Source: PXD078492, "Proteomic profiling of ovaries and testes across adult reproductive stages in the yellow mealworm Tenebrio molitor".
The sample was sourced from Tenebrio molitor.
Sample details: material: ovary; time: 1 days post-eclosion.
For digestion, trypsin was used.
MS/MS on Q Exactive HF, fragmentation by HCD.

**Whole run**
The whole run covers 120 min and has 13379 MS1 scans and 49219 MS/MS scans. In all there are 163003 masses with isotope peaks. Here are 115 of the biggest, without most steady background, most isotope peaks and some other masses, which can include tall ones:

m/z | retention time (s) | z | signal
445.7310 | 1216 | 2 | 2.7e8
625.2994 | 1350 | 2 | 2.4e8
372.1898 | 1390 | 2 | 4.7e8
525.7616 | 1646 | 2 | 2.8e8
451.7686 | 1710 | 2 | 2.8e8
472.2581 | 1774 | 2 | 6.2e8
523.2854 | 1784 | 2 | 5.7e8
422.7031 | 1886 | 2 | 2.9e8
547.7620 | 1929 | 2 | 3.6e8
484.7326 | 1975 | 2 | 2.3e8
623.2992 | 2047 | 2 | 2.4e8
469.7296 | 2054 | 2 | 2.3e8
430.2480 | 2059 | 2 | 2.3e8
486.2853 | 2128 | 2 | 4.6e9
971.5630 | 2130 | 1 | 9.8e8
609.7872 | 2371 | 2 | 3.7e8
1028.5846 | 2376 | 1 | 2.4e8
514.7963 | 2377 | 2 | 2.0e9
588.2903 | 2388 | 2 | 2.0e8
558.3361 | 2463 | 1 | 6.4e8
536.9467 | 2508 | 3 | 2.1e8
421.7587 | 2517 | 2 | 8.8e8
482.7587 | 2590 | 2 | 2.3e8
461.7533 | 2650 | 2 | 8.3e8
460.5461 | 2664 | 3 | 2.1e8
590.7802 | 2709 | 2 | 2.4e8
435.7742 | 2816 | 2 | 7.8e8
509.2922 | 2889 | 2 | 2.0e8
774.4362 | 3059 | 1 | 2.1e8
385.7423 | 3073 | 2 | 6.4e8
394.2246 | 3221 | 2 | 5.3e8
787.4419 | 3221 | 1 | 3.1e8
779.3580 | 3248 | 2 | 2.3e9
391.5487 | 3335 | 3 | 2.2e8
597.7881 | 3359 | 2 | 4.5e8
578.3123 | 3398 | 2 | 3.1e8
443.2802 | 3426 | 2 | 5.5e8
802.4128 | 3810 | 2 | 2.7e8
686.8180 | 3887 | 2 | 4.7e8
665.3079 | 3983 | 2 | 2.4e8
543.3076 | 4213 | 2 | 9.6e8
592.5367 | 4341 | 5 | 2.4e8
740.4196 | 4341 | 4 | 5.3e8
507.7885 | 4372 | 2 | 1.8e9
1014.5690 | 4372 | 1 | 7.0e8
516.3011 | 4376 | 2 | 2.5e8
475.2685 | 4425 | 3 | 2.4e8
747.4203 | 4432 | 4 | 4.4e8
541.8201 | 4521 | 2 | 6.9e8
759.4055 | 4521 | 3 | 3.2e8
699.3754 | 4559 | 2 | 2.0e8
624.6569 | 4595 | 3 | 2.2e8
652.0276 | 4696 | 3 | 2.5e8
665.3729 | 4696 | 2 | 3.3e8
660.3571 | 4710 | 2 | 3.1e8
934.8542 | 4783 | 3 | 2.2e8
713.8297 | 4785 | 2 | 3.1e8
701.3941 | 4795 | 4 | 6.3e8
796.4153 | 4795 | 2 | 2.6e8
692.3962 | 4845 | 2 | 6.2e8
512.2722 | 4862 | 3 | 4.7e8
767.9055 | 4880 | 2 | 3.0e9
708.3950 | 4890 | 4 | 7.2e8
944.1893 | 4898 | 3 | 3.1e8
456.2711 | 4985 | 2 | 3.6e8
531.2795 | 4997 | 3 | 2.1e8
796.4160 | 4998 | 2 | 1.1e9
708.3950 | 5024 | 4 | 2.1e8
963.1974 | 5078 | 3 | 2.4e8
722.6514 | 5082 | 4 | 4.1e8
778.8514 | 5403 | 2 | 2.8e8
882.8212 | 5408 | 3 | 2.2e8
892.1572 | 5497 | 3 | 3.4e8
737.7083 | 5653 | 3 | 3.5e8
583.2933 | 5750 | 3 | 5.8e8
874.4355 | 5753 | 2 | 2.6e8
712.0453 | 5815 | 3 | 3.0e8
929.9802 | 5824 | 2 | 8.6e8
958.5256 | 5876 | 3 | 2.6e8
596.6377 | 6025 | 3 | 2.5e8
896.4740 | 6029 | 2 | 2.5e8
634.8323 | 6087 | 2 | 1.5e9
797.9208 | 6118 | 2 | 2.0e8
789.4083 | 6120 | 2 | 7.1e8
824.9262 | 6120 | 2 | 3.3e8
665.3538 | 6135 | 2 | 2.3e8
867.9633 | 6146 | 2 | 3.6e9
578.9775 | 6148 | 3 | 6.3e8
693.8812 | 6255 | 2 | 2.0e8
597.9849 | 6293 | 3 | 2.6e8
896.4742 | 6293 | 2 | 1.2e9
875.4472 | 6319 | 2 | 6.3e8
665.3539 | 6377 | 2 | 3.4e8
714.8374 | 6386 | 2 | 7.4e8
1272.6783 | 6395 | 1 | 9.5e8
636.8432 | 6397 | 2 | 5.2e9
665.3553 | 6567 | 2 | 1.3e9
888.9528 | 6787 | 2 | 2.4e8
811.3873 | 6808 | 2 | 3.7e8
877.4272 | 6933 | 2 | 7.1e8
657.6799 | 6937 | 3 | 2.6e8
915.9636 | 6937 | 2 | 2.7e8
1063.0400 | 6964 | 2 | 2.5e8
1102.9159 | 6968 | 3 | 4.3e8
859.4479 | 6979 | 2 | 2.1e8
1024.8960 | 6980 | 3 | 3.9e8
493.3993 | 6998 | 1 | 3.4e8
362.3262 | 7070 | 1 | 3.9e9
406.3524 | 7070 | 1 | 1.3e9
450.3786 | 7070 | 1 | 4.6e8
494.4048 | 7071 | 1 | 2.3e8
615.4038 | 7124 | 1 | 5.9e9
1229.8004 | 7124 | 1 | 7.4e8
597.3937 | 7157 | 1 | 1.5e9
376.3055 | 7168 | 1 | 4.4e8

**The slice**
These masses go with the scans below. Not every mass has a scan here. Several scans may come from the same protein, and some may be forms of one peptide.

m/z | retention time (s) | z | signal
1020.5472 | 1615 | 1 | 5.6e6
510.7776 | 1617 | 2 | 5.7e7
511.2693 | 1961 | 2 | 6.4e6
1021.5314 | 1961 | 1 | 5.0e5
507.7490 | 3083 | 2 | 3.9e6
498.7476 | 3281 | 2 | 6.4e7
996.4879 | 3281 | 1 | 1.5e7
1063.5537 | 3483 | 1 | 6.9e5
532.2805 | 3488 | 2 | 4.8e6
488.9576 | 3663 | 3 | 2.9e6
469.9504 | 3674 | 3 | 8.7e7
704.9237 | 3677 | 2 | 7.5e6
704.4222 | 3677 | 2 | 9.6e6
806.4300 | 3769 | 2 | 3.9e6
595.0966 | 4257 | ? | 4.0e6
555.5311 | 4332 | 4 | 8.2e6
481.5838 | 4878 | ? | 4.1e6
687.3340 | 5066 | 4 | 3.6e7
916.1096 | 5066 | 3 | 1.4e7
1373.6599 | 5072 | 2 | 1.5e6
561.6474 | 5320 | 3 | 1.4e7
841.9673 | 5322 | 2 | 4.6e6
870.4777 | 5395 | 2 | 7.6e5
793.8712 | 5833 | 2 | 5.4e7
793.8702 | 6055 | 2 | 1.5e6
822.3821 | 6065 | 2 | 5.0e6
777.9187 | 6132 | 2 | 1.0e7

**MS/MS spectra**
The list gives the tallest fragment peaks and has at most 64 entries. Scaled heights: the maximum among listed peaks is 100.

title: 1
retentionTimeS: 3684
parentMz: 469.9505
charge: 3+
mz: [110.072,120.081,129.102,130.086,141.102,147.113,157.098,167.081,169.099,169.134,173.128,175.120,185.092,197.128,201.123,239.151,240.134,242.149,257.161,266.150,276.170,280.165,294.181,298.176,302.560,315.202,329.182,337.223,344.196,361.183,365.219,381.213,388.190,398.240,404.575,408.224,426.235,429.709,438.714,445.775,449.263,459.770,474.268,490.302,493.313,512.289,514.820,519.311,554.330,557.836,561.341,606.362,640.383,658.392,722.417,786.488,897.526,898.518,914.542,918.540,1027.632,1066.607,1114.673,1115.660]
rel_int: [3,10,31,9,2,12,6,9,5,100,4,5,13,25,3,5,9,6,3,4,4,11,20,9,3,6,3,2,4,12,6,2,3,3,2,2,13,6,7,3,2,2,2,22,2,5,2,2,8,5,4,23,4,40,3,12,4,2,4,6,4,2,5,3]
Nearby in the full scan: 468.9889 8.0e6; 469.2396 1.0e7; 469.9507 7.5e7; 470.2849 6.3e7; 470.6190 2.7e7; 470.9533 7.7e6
Top candidate: PVPSLQKPAPVFK (99%)
Fragment matches:
a2	169.13
y6	658.39
y1-H2O	129.10
b2	197.13
y11++	606.36
y4	490.30
b3	294.18
int. PSLQ	426.24
int. PS	185.09
y1	147.11
y7	786.49
int. PSL-H2O	280.17
F immonium	120.08
int. PS-H2O	167.08
y1-NH3	130.09
int. PSL	298.18
int. PSLQK	554.33
int. PS-CO	157.10
b9	918.54
int. PAPV	365.22
int. LQ	242.15
int. PAPVF	512.29
b11++	557.84
y8-NH3	897.53
y8	914.54
y9	1027.63
y5	561.34
b3-H2O	276.17
int. PVF	344.20
int. SL-CO	173.13
int. PAP	266.15
int. QK	257.16
int. SL	201.12
int. SLQ	329.18
b4	381.21
y11+++	404.58
b9++	459.77
y8-NH3++	449.26

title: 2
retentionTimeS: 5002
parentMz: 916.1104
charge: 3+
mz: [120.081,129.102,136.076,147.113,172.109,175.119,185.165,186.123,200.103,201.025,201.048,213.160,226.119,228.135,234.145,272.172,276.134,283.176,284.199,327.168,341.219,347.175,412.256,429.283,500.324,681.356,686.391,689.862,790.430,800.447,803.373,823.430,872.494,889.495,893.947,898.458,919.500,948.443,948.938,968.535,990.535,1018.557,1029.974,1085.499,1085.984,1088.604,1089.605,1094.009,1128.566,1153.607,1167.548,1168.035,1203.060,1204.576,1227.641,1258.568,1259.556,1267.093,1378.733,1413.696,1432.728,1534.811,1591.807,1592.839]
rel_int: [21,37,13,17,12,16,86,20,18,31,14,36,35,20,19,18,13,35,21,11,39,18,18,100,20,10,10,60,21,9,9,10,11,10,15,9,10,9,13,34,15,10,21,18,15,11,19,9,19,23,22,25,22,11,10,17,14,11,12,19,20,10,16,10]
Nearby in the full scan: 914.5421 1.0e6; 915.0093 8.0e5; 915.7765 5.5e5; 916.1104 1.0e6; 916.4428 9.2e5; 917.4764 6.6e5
Top candidate: LVQAFQYTDEHGEVC(+57.02)PANWAPGKK with an M+1 precursor (99%)
Fragment matches:
y4	429.28
a2	185.17
b3	341.22
y1-H2O	129.10
b2	213.16
int. APG	226.12
int. PGK	283.18
y9	968.54
y21++	1203.06
y20++	1167.55
F immonium	120.08
y18++	1029.97
y5	500.32
int. GK	186.12
int. VQ	228.14
y10	1128.57
y13	1413.70
int. QA	200.10
b4	412.26
y19-NH3++	1085.50
int. QAF	347.18
y22-NH3++	1258.57
y1	147.11
int. FQ	276.13
y17++ iso1	948.94
Y immonium	136.08
int. QA-CO	172.11
y22++	1267.09
y11	1227.64
y6	686.39
y17++	948.44
y7	800.45
y19++	1094.01

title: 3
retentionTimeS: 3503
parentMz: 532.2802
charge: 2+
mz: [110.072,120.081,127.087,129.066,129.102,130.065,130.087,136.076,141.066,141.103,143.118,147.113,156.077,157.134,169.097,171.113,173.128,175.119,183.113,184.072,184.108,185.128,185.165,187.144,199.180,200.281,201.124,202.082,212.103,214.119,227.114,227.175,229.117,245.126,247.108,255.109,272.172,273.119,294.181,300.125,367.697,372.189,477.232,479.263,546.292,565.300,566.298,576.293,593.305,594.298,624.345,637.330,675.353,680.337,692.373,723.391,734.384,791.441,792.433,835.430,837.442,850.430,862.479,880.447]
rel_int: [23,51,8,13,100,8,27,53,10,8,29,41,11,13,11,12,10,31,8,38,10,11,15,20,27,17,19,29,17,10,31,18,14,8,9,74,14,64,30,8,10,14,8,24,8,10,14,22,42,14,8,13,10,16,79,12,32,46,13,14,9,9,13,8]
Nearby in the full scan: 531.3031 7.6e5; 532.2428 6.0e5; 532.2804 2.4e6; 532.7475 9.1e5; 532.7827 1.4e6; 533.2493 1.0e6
Top candidate: (+43.01)-GTAVVNGQFK (85%)
Fragment matches:
y1-H2O	129.10
y6	692.37
b3-H2O	255.11
b3	273.12
F immonium	120.08
y7	791.44
y5	593.31
y1	147.11
b2-H2O	184.07
y2	294.18
b2	202.08
int. AV-CO	143.12
y1-NH3	130.09
y4	479.26
b4	372.19
y8	862.48
int. AV	171.11
y6-NH3	675.35
int. VN	214.12
a3	245.13

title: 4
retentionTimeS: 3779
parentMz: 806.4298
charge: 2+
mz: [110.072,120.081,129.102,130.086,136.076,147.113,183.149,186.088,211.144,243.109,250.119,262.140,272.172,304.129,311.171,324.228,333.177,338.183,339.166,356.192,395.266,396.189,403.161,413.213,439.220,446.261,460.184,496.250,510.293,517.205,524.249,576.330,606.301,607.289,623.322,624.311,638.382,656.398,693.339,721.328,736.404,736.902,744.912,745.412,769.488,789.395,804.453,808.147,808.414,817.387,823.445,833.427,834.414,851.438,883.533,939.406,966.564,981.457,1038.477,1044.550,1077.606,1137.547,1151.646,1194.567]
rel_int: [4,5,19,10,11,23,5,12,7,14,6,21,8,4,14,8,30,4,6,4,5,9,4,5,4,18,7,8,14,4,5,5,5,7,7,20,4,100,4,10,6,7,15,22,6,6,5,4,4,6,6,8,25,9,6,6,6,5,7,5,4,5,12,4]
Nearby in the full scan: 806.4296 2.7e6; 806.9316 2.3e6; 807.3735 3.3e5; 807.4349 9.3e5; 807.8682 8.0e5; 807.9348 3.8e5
Top candidate: QGGLGQM(+57.02)NIPLLADK (70%)
Fragment matches:
y6	656.40
y3	333.18
y1	147.11
y2	262.14
y1-H2O	129.10
y4	446.26
b3	243.11
int. PLLAD	510.29
b2	186.09
y1-NH3	130.09
b5-NH3	396.19
int. IPL	324.23
int. IP	211.14
y8	883.53
b4-NH3	339.17
y7	769.49
int. PLLA	395.27
int. IP-CO	183.15
b5	413.21
b6-NH3	524.25
y6-H2O	638.38
b4-H2O	338.18
b4	356.19

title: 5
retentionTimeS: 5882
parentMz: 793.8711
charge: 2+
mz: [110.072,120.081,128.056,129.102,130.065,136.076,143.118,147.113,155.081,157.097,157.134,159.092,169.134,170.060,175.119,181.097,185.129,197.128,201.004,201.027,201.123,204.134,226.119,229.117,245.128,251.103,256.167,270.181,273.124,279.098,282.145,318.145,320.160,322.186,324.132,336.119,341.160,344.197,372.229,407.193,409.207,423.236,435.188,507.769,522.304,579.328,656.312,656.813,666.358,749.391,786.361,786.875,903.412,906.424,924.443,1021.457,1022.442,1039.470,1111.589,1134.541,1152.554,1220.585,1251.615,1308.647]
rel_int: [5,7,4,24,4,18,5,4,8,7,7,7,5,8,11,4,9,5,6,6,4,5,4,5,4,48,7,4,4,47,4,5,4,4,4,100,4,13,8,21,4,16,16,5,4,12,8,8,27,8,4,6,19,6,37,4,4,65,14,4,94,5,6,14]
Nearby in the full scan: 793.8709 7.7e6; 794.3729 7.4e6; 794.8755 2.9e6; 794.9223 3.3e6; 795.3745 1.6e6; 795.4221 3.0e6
Top candidate: DYGVLDEESGVTFR (99%)
Fragment matches:
b3	336.12
y10	1152.55
y9	1039.47
a2	251.10
b2	279.10
y8	924.44
y6	666.36
int. GV-CO	129.10
a4	407.19
Y immonium	136.08
y3	423.24
b4	435.19
y12	1308.65
y5	579.33
y1	175.12
F immonium	120.08
int. GV	157.10
y8-H2O	906.42
y11	1251.62
int. LD	229.12
y9-H2O	1021.46
y4	522.30
y9-NH3	1022.44
int. GVL	270.18
y2	322.19
int. YGV	320.16
y10-H2O	1134.54
int. VT	201.12

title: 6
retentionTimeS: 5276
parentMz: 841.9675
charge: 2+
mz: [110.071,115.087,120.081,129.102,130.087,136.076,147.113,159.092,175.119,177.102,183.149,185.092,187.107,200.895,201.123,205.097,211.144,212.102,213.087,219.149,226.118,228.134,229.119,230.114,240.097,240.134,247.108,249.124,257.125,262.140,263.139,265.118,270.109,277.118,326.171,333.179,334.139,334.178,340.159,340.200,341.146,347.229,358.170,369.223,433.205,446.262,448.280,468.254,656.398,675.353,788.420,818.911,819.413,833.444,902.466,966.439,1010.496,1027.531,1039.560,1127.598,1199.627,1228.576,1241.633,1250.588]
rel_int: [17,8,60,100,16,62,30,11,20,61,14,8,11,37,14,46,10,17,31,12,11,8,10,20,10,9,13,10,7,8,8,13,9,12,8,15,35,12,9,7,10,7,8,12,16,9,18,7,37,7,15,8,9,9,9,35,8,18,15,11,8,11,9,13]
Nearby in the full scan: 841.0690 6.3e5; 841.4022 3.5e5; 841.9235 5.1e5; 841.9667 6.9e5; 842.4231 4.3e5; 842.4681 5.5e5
Top candidate: KQGGLGQMNIPLLADK (90%)
Fragment matches:
y1-H2O	129.10
y6	656.40
y1	147.11
b10	1027.53
y1-NH3	130.09
y3	333.18
b2-NH3	240.13
y4	446.26
y2	262.14

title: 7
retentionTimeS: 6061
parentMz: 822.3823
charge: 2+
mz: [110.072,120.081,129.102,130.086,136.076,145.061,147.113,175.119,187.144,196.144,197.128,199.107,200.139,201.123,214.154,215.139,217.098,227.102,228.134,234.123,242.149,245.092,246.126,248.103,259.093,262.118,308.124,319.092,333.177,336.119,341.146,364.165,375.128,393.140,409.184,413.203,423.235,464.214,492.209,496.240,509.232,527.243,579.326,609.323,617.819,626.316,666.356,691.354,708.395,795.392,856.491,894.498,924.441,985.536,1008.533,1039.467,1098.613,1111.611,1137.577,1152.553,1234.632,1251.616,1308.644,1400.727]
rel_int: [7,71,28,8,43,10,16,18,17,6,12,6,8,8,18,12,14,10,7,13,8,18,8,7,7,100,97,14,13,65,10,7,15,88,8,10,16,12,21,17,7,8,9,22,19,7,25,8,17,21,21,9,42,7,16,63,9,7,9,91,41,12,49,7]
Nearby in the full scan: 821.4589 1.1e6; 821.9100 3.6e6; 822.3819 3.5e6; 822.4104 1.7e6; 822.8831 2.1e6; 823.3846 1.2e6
Top candidate: (+57.02)-DYGVLDEESGVTFR (40%) / D(+57.02)YGVLDEESGVTFR (30%)
Same sequence; the site is what is uncertain.
Fragment matches, assuming the first:
a2	308.12
y10	1152.55
b3	393.14
F immonium	120.08
b2	336.12
y9	1039.47
y12	1308.64
Y immonium	136.08
y8	924.44
y6	666.36
y7	795.39
b4	492.21
y1	175.12
y3	423.24
b3-H2O	375.13
y11	1251.62
a4	464.21
a1	145.06
y5	579.33
int. VT	201.12
int. EE	259.09
y11++	626.32

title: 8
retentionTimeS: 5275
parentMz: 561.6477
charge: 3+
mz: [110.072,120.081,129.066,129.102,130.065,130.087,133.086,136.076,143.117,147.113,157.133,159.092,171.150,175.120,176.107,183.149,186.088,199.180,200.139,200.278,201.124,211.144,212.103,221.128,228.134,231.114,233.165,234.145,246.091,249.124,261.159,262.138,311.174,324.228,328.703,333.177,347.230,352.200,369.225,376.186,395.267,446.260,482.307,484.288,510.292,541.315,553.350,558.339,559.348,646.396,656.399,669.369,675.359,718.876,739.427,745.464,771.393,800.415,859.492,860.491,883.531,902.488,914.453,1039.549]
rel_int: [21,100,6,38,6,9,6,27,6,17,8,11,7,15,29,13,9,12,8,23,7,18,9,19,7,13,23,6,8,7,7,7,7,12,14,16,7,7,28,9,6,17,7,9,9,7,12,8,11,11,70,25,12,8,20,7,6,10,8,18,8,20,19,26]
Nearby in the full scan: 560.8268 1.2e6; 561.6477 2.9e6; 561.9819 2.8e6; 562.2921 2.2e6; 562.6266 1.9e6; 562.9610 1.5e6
Same neutral mass as scan 6, at another charge and at about the same time. Recurring here: that scan's y1, y2, y3, y4 and y6.
Top candidate: KQGGLGQMNIPLLADK (99%)
Fragment matches:
b2-H2O++	120.08
y6	656.40
y1-H2O	129.10
b7	669.37
b9	914.45
y4	446.26
y1	147.11
y3	333.18
y6++	328.70
int. IPL	324.23
y5	559.35
b8	800.42
int. PLLAD	510.29
y1-NH3	130.09
b5	484.29
y8	883.53
int. GGL	228.13
y2	262.14
b6	541.32
int. PLLA	395.27
Likely also present: FTSPNVHYWALPPR (3+, m/z 562.29): y1 175.12, b2 249.12, y3 369.23, y4 482.31, y5 553.35, y6 739.43, y7 902.49, y8 1039.55

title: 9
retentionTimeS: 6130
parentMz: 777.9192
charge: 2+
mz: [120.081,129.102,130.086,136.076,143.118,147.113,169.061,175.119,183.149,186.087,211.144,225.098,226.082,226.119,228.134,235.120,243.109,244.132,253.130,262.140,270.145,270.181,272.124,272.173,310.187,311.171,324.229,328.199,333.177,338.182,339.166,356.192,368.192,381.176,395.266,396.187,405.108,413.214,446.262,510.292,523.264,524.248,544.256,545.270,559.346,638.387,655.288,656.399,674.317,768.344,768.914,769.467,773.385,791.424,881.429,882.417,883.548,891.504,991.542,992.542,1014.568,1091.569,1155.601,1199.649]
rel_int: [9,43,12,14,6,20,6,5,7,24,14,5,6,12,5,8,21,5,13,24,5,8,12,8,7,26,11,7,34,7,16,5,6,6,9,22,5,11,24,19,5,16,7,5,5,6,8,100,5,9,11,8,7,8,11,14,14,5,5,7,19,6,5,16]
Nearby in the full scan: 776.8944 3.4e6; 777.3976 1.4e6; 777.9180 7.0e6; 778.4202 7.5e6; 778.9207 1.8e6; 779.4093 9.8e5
Compared with scan 6, this peptide measures about 128.10 Da lighter. The peaks in common include scan 6's y1, y2, y3, y4 and y6.
Top candidate: QGGLGQMNIPLLADK (99%)
Fragment matches:
y6	656.40
y1-H2O	129.10
y3	333.18
y4	446.26
y2	262.14
b2	186.09
b5-NH3	396.19
b3	243.11
y1	147.11
y9	1014.57
int. PLLAD	510.29
b4-NH3	339.17
b6-NH3	524.25
y11	1199.65
b9-NH3	882.42
int. IP	211.14
y1-NH3	130.09
prec-H2O++	768.91
int. IPL	324.23
b5	413.21
b9-H2O	881.43
b8-H2O	768.34
int. PLLA	395.27
b7-NH3	655.29
a4	328.20
int. IP-CO	183.15
b4-H2O	338.18
b11-H2O	1091.57
b2-NH3	169.06
b3-NH3	226.08
y6-H2O	638.39
y5	559.35
int. NI	228.13
y2-H2O	244.13
b3-H2O	225.10
b6-H2O	523.26
b4	356.19

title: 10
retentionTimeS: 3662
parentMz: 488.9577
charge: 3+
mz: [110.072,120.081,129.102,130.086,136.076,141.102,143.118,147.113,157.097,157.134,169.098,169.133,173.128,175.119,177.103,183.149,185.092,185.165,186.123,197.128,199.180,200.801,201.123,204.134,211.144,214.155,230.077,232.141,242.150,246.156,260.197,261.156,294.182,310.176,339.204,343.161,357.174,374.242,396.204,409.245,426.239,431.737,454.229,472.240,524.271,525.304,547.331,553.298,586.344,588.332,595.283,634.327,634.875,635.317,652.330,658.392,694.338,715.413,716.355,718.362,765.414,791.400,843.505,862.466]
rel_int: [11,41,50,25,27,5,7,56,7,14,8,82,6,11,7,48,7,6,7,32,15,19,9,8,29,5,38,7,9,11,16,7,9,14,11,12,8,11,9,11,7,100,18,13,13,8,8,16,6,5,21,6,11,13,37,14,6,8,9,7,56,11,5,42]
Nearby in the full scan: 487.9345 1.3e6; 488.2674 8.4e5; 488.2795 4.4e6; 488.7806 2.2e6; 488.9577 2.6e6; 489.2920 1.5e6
Against scan 1, the neutral mass is about 57.02 Da heavier. The peaks in common include that scan's b2, b3, y1 and y6. Moved by the same mass, divided by the ion's charge: scan 1's b11++ to 586.34, y7 to 843.51, y11++ to 634.88.
Top candidate: PVPSLQK(+57.02)PAPVFK (65%)
Fragment matches:
a2	169.13
y1	147.11
y1-H2O	129.10
F immonium	120.08
b2	197.13
y1-NH3	130.09
y6	658.39
y11++	634.88
b3	294.18
b11++	586.34
y7	843.51

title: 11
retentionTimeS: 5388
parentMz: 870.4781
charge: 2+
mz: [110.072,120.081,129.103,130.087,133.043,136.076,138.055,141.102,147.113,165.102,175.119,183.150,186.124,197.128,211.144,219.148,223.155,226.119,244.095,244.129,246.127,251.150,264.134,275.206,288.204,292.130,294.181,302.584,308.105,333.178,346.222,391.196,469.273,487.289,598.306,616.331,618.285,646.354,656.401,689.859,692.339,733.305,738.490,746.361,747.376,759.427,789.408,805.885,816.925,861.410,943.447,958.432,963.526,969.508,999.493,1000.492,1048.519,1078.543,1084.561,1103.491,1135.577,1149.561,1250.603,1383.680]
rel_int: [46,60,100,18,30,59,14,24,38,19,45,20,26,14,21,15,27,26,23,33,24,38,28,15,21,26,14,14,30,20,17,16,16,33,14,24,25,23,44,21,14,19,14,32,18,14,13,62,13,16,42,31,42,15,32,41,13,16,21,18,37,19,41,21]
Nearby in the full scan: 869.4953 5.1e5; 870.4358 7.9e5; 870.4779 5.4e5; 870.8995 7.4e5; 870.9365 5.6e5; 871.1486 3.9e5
Top candidate: no reliable match

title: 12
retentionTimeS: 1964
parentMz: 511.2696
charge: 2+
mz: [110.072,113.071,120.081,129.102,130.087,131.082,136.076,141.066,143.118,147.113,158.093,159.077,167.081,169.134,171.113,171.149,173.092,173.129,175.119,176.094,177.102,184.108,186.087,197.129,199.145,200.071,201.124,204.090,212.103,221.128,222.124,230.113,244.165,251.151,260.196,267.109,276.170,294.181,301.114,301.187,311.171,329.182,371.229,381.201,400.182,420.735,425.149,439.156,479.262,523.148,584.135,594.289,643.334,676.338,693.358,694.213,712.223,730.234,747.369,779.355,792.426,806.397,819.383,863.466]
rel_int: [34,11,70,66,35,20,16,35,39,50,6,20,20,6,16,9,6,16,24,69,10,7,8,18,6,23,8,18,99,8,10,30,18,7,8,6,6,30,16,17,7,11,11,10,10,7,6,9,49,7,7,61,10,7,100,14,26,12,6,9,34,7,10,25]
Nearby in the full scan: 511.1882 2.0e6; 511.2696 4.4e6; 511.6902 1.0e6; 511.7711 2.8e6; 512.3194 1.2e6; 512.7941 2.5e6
Against scan 3, this peptide measures about 42.02 Da lighter. Shared peaks include that scan's y1, y2 and y4.
Top candidate: GTAVVN(+0.98)GQFK (99%)
Fragment matches:
y6	693.36
b3-H2O	212.10
F immonium	120.08
y1-H2O	129.10
y5	594.29
y1	147.11
y4	479.26
int. AV-CO	143.12
b2-H2O	141.07
y1-NH3	130.09
y7	792.43
b3	230.11
y2	294.18
y8	863.47
b2	159.08
a2	131.08
a4	301.19
int. N(+0.98)GQ	301.11
int. AV	171.11
b4	329.18
int. TAVV	371.23
int. VN(+0.98)GQ	400.18
int. VV-CO	171.15
int. GQ	186.09
b4-H2O	311.17
y6-NH3	676.34
int. TA	173.09
int. GQ-CO	158.09
y2-H2O	276.17
int. VV	199.15

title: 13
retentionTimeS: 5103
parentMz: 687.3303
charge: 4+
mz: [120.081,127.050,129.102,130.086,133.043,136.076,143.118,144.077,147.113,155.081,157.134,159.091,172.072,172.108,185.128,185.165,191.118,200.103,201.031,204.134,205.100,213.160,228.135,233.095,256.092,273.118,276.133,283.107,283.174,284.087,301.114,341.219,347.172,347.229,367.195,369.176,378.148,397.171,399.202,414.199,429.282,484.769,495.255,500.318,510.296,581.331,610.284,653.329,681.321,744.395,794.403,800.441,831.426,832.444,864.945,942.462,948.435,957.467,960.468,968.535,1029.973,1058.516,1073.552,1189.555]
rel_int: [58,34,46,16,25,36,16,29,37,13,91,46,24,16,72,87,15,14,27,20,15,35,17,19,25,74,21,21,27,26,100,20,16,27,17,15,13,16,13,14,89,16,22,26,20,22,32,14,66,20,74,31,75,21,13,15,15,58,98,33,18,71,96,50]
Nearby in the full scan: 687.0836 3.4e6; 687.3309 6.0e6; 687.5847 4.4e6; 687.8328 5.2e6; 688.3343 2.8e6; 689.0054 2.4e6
Top candidate: LVQAFQYTDEHGEVC(+57.02)PANWAPGKK with an M+1 precursor (45%) / LVQAFQ(+0.98)YTDEHGEVC(+57.02)PANWAPGKK (40%)
The extra dalton could be deamidation or an isotope peak.
Fragment matches, assuming the first:
y4	429.28
a2	185.17
F immonium	120.08
W immonium	159.09
y1-H2O	129.10
y1	147.11
Y immonium	136.08
b2	213.16
y9	968.54
y7	800.44
int. PGK	283.17
y5	500.32
C(cam) immonium	133.04
b3	341.22
y18++	1029.97
y1-NH3	130.09
int. QAF	347.17
y9++	484.77
y17++	948.44

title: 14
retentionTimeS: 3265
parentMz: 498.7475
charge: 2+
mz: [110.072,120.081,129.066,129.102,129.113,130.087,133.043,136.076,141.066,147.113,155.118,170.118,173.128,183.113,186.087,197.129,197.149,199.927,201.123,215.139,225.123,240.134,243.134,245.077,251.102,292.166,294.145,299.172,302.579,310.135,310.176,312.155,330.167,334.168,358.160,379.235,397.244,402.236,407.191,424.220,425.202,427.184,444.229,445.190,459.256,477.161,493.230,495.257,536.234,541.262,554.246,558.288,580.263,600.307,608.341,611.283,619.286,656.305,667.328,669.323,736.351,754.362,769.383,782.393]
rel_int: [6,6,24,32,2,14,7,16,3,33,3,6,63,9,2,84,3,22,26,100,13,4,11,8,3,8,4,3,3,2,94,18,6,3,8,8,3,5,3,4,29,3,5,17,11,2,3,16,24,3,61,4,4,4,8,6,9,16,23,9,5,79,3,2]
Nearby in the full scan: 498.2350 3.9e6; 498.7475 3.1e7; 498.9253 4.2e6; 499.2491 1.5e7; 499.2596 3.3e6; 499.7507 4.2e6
Top candidate: EISLEDYK (99%)
Fragment matches:
a2	215.14
y2	310.18
y6	754.36
int. IS-CO	173.13
y4	554.25
y1	147.11
y1-H2O	129.10
y3	425.20
int. IS	201.12
y4-H2O	536.23
y5	667.33
b3-H2O	312.16
int. SLED	445.19
Y immonium	136.08
y1-NH3	130.09
b2-H2O	225.12
b2	243.13
int. IS-H2O	183.11
int. ED	245.08
y2-H2O	292.17
int. LED	358.16
b3	330.17
y6-H2O	736.35
y3-H2O	407.19
y5++	334.17

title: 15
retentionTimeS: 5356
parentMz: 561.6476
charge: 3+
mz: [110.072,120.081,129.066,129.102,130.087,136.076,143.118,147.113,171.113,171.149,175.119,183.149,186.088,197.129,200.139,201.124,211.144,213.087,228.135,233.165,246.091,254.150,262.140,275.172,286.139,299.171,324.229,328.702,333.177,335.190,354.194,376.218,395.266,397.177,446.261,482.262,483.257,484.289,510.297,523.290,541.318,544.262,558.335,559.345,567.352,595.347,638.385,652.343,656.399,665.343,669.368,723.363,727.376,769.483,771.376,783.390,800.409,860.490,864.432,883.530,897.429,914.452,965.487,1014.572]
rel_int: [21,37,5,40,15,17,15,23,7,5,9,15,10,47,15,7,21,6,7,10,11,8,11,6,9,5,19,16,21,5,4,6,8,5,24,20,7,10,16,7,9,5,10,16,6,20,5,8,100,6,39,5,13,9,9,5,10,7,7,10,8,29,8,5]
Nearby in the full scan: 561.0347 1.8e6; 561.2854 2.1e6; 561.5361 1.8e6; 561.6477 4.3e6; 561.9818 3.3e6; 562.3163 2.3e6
Same precursor as scan 8. Recurring here: that scan's y1, y2, y3, y4, y5, y6, y6++ and y8.
Top candidate: KQGGLGQMNIPLLADK (99%)
Fragment matches:
y6	656.40
y1-H2O	129.10
b7	669.37
b2-H2O++	120.08
b9	914.45
y4	446.26
y1	147.11
int. IP	211.14
y3	333.18
int. IPL	324.23
y6++	328.70
y5	559.35
int. NI-CO	200.14
y1-NH3	130.09
int. IP-CO	183.15
int. GL-CO	143.12
y2	262.14
int. MN	246.09
b8	800.41
y8	883.53
int. QG	186.09
b5	484.29
y7	769.48
int. PLLA	395.27
b7-NH3	652.34
b9-NH3	897.43
int. NI	228.14
int. GL	171.11
int. LGQ	299.17
b8-NH3	783.39
y6-H2O	638.39
y9	1014.57
b7++	335.19

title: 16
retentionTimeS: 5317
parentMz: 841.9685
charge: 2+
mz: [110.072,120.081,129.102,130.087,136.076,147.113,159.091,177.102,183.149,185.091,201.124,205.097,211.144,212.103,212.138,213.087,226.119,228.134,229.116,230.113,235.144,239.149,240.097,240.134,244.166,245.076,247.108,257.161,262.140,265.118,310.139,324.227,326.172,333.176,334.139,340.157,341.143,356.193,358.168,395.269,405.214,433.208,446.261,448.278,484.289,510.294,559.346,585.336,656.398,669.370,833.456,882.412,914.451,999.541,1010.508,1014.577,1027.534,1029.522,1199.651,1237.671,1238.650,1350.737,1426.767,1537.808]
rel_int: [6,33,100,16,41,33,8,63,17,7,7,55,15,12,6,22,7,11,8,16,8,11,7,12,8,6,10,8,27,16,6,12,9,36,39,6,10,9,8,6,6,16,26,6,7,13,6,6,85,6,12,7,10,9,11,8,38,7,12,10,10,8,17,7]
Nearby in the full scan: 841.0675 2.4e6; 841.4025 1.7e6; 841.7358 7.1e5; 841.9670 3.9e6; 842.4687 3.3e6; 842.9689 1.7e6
The same neutral mass as scan 8, at another charge. Recurring here: that scan's b7, b9, y1, y2, y3, y4, y5 and y6.
Top candidate: KQGGLGQMNIPLLADK (99%)
Fragment matches:
y1-H2O	129.10
y6	656.40
b10	1027.53
y3	333.18
y1	147.11
y2	262.14
y4	446.26
y14	1426.77
y1-NH3	130.09
int. PLLAD	510.29
prec-NH3++	833.46
int. IPL	324.23
y11	1199.65
b2-NH3	240.13
int. GGL	228.13
b2-H2O	239.15
b10-NH3	1010.51
b12	1237.67
b9	914.45
a10	999.54
int. QGGL	356.19
b2	257.16
y15-NH3	1537.81
b5	484.29
b7	669.37
y5	559.35

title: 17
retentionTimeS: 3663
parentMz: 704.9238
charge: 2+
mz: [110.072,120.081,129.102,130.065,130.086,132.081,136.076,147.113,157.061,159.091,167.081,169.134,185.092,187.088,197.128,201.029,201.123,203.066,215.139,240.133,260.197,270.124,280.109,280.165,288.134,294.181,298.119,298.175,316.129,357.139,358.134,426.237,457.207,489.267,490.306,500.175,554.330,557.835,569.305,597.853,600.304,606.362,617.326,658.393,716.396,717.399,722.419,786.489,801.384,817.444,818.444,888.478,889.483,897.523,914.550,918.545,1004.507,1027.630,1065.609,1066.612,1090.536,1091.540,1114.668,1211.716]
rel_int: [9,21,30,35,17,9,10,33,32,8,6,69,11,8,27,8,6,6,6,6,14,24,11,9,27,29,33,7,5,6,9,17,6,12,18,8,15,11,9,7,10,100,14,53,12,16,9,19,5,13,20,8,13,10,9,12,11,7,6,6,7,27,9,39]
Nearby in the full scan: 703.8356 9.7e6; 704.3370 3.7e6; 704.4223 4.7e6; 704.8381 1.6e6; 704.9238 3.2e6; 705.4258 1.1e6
Top candidate: PVPSLQKPAPVFK with an M+1 precursor (99%)
Fragment matches:
y11++	606.36
a2	169.13
y6	658.39
y11	1211.72
y1	147.11
y1-H2O	129.10
b3	294.18
b2	197.13
F immonium	120.08
y7	786.49
y4	490.31
y1-NH3	130.09
int. PSLQ	426.24
int. PSLQK	554.33
b9	918.55
int. PS	185.09
b11++	557.84
y8-NH3	897.52
int. PSL-H2O	280.17
b11	1114.67
y8	914.55
y9	1027.63
int. PSL	298.18
y11-NH3++	597.85
int. PS-H2O	167.08
int. SL	201.12

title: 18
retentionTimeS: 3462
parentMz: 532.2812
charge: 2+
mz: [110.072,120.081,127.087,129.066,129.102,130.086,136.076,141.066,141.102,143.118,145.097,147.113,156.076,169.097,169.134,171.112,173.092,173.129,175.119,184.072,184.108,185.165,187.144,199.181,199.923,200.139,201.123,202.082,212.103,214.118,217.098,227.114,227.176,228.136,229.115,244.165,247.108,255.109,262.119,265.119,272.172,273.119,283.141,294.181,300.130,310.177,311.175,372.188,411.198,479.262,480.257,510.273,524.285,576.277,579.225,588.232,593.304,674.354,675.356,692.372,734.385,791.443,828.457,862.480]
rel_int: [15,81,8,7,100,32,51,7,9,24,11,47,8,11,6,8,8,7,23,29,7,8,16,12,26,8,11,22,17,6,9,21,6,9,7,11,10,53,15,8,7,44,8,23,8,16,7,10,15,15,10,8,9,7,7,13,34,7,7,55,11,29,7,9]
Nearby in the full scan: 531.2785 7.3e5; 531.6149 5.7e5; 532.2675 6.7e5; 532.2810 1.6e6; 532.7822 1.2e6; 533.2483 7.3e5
Same precursor as scan 3. The peaks in common include that scan's b4, y1, y2, y4, y5, y6, y7 and y8.
Top candidate: (+43.01)-GTAVVNGQFK (85%)
Fragment matches:
y1-H2O	129.10
F immonium	120.08
y6	692.37
b3-H2O	255.11
y1	147.11
b3	273.12
y5	593.30
y1-NH3	130.09
b2-H2O	184.07
y7	791.44
int. AV-CO	143.12
y2	294.18
b2	202.08
y4	479.26
int. TA-CO	145.10
b4	372.19
y8	862.48
int. TA	173.09
int. NGQ	300.13
int. AV	171.11
y5-NH3	576.28
int. VN	214.12

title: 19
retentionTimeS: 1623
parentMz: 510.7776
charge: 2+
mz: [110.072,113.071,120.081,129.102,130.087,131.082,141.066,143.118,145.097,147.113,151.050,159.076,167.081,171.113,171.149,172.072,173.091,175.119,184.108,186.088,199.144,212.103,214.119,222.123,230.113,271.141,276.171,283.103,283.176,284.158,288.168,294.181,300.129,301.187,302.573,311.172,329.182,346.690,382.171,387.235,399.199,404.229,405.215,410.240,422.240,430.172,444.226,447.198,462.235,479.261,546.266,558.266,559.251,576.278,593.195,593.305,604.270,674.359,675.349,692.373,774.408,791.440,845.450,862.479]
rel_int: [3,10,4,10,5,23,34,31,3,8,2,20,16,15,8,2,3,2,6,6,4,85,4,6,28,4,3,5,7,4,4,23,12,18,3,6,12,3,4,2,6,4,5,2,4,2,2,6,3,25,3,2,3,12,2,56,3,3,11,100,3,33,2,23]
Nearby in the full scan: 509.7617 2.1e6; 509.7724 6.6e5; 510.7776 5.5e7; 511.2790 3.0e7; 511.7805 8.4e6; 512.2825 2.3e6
Against scan 12, this peptide measures about 0.98 Da lighter. Recurring here: scan 12's b2, b3, b4, y1, y2 and y4. Moved by the same mass: scan 12's y5 to 593.31, y6 to 692.37, y7 to 791.44, y8 to 862.48.
Top candidate: GTAVVNGQFK (99%)
Fragment matches:
y6	692.37
b3-H2O	212.10
y5	593.31
b2-H2O	141.07
y7	791.44
int. AV-CO	143.12
b3	230.11
y4	479.26
y8	862.48
a2	131.08
y2	294.18
b2	159.08
a4	301.19
int. AV	171.11
y5-NH3	576.28
b4	329.18
int. NGQ	300.13
y6-NH3	675.35
y1-H2O	129.10
int. VV-CO	171.15
y1	147.11
int. VNGQ	399.20
b4-H2O	311.17
int. NGQF	447.20
int. GQ	186.09
y1-NH3	130.09
y3-NH3	405.22
int. VN	214.12
y3-H2O	404.23
y3	422.24
F immonium	120.08
int. VNG	271.14
int. VV	199.14
y7-NH3	774.41
int. TA	173.09
y2-H2O	276.17
y4-NH3	462.24
int. TA-CO	145.10
y6++	346.69
int. NG	172.07
y8-NH3	845.45
b5-H2O	410.24

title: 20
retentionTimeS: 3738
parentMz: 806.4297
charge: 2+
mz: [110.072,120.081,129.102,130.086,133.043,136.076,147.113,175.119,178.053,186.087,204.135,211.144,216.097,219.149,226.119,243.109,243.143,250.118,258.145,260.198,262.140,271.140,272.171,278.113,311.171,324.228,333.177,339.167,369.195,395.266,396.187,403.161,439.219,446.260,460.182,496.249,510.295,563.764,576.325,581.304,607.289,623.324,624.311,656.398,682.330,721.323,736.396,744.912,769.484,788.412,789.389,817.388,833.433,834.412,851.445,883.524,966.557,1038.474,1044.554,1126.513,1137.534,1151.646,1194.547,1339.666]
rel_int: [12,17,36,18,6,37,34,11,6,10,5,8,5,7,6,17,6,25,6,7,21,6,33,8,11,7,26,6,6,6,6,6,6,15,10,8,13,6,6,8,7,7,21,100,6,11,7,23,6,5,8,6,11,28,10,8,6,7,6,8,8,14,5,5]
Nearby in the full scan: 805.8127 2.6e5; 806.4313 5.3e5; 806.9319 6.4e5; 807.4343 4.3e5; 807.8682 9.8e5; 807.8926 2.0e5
Top candidate: (+57.02)-QGGLGQMNIPLLADK (40%) / QGGLGQM(+57.02)NIPLLADK (30%)
Same sequence; the site is what is uncertain.
Fragment matches, assuming the first:
y6	656.40
y1-H2O	129.10
y1	147.11
y3	333.18
y2	262.14
y1-NH3	130.09
b2	243.11
y4	446.26
int. PLLAD	510.30
b1	186.09
y8	883.52
int. IPL	324.23
y7	769.48
b4-NH3	396.19
int. PLLA	395.27

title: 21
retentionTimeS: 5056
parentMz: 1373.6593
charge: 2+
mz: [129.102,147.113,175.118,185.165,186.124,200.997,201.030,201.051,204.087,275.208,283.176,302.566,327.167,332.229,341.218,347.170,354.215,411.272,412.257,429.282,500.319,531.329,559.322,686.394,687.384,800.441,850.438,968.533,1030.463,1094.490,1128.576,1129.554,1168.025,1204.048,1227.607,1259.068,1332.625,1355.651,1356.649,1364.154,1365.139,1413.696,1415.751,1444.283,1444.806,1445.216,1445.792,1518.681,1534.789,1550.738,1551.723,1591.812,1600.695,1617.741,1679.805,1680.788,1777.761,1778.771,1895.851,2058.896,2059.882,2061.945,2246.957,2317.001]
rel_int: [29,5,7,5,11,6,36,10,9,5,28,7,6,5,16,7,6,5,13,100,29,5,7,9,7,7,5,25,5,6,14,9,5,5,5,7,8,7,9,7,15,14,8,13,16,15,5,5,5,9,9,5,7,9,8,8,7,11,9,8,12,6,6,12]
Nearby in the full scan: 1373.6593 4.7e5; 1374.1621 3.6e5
Top candidate: LVQAFQYTDEHGEVC(+57.02)PANWAPGKK with an M+1 precursor (99%)
Fragment matches:
y4	429.28
y1-H2O	129.10
y5	500.32
int. PGK	283.18
y9	968.53
b3	341.22
y13	1413.70
y10	1128.58
b4	412.26
b18	2059.88
b20	2317.00
int. GK	186.12
b15 iso1	1778.77
y14	1550.74
b14	1617.74
y12	1356.65
y6	686.39
y17	1895.85
y15	1679.81
b11	1332.63
y18	2058.90
b6	687.38
prec-H2O++	1364.15
int. QAF	347.17
b5	559.32
b15	1777.76
y7	800.44
int. APGK	354.22
y11	1227.61
a5	531.33
b13	1518.68
y4-H2O	411.27
b7	850.44
y3	332.23
a2	185.17
y2	275.21
b18++	1030.46
y1	147.11

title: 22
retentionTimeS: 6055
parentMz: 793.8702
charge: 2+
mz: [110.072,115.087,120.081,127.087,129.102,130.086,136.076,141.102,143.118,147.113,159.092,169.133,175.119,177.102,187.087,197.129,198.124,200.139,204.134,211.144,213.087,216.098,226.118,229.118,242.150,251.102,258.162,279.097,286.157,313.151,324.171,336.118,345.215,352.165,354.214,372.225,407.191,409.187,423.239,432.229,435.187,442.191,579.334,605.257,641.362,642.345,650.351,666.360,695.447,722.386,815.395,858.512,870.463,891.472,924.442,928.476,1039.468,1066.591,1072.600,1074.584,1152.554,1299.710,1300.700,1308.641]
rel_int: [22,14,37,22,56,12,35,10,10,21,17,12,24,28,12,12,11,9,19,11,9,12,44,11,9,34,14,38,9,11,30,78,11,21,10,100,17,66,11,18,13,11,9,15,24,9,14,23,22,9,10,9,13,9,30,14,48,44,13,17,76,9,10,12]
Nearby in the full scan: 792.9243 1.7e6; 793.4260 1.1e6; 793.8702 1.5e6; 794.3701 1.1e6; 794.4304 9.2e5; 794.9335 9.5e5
Same precursor as scan 5, but 3 min later. Recurring here: scan 5's b4, y1, y3, y6, y8, y9, y10 and y12.
Top candidate: DYGVLDEESGVTFR (99%)
Fragment matches:
b3	336.12
y10	1152.55
y9	1039.47
b2	279.10
F immonium	120.08
Y immonium	136.08
a2	251.10
y8	924.44
y1	175.12
y6	666.36
a4	407.19
b4	435.19
y12	1308.64
y3	423.24

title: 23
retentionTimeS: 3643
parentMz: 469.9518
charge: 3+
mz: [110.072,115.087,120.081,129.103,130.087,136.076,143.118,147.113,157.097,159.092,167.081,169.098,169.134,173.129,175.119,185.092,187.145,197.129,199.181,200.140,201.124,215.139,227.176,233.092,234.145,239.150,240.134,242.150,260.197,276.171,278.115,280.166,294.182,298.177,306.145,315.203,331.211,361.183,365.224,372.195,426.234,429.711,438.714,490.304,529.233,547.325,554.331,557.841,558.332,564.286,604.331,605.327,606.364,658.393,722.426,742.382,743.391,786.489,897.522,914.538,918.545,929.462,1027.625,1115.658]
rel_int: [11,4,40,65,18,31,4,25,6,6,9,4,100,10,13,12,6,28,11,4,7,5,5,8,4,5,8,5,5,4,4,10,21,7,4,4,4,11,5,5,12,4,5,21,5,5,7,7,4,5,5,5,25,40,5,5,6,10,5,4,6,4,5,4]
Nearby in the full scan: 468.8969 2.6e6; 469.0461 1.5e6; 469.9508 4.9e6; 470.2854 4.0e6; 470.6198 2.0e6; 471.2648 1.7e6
The same precursor as scan 1. Recurring here: scan 1's b9, b11++, y1, y4, y6, y7, y9 and y11++.
Top candidate: PVPSLQKPAPVFK (99%)
Fragment matches:
a2	169.13
y1-H2O	129.10
F immonium	120.08
y6	658.39
b2	197.13
y11++	606.36
y1	147.11
y4	490.30
b3	294.18
y1-NH3	130.09
int. PS	185.09
int. PSLQ	426.23
y7	786.49
int. PSL-H2O	280.17
int. SL-CO	173.13
int. PS-H2O	167.08
int. SL	201.12
b11++	557.84
int. PSLQK	554.33
int. PSL	298.18
int. PS-CO	157.10
b9	918.55
y8-NH3	897.52
b6-NH3	605.33
int. LQ	242.15
y9	1027.63
int. PA	169.10
b3-H2O	276.17

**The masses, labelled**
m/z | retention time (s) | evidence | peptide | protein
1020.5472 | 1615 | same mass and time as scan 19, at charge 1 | GTAVVNGQFK | thioredoxin-dependent peroxiredoxin (A0A8J6LHL4)
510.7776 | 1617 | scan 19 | GTAVVNGQFK | thioredoxin-dependent peroxiredoxin (A0A8J6LHL4)
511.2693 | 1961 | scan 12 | GTAVVN(+0.98)GQFK | thioredoxin-dependent peroxiredoxin (A0A8J6LHL4)
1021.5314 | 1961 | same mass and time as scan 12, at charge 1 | GTAVVN(+0.98)GQFK | thioredoxin-dependent peroxiredoxin (A0A8J6LHL4)
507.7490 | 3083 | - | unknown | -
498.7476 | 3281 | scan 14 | EISLEDYK | thioredoxin-dependent peroxiredoxin (A0A8J6LHL4)
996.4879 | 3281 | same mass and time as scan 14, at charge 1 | EISLEDYK | thioredoxin-dependent peroxiredoxin (A0A8J6LHL4)
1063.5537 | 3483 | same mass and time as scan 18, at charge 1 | (+43.01)-GTAVVNGQFK | thioredoxin-dependent peroxiredoxin (A0A8J6LHL4)
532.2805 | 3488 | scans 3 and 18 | (+43.01)-GTAVVNGQFK | thioredoxin-dependent peroxiredoxin (A0A8J6LHL4)
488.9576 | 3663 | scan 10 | PVPSLQK(+57.02)PAPVFK (uncertain) | thioredoxin-dependent peroxiredoxin (A0A8J6LHL4), if the peptide is right
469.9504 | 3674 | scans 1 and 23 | PVPSLQKPAPVFK | thioredoxin-dependent peroxiredoxin (A0A8J6LHL4)
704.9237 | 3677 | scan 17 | PVPSLQKPAPVFK with an M+1 precursor | thioredoxin-dependent peroxiredoxin (A0A8J6LHL4)
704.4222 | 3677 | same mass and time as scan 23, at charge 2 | PVPSLQKPAPVFK | thioredoxin-dependent peroxiredoxin (A0A8J6LHL4)
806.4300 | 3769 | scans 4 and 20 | QGGLGQM(+57.02)NIPLLADK (uncertain) | thioredoxin-dependent peroxiredoxin (A0A8J6LHL4), if the peptide is right
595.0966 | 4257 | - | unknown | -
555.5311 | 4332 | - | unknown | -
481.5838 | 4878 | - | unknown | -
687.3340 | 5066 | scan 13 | LVQAFQYTDEHGEVC(+57.02)PANWAPGKK with an M+1 precursor (uncertain) | thioredoxin-dependent peroxiredoxin (A0A8J6LHL4)
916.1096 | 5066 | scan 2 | LVQAFQYTDEHGEVC(+57.02)PANWAPGKK with an M+1 precursor | thioredoxin-dependent peroxiredoxin (A0A8J6LHL4)
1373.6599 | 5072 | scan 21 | LVQAFQYTDEHGEVC(+57.02)PANWAPGKK with an M+1 precursor | thioredoxin-dependent peroxiredoxin (A0A8J6LHL4)
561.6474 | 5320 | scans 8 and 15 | KQGGLGQMNIPLLADK | thioredoxin-dependent peroxiredoxin (A0A8J6LHL4)
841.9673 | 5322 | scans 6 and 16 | KQGGLGQMNIPLLADK | thioredoxin-dependent peroxiredoxin (A0A8J6LHL4)
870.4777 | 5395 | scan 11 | unknown | -
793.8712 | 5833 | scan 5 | DYGVLDEESGVTFR | thioredoxin-dependent peroxiredoxin (A0A8J6LHL4)
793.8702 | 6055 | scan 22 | DYGVLDEESGVTFR | thioredoxin-dependent peroxiredoxin (A0A8J6LHL4)
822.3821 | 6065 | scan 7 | (+57.02)-DYGVLDEESGVTFR (only a guess) | thioredoxin-dependent peroxiredoxin (A0A8J6LHL4), if the peptide is right
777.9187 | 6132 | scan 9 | QGGLGQMNIPLLADK | thioredoxin-dependent peroxiredoxin (A0A8J6LHL4)

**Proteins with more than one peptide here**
- Scans 1, 2, 3, 5, 6, 8, 9, 12, 13, 14, 15, 16, 17, 18, 19, 21, 22 and 23: 7 peptides of thioredoxin-dependent peroxiredoxin (GEV33_009114, A0A8J6LHL4). These scans cover residues 2-32, 90-105, 112-125 and 156-179 of its 196 residues. Scans 4, 7, 10 and 20 may belong here too.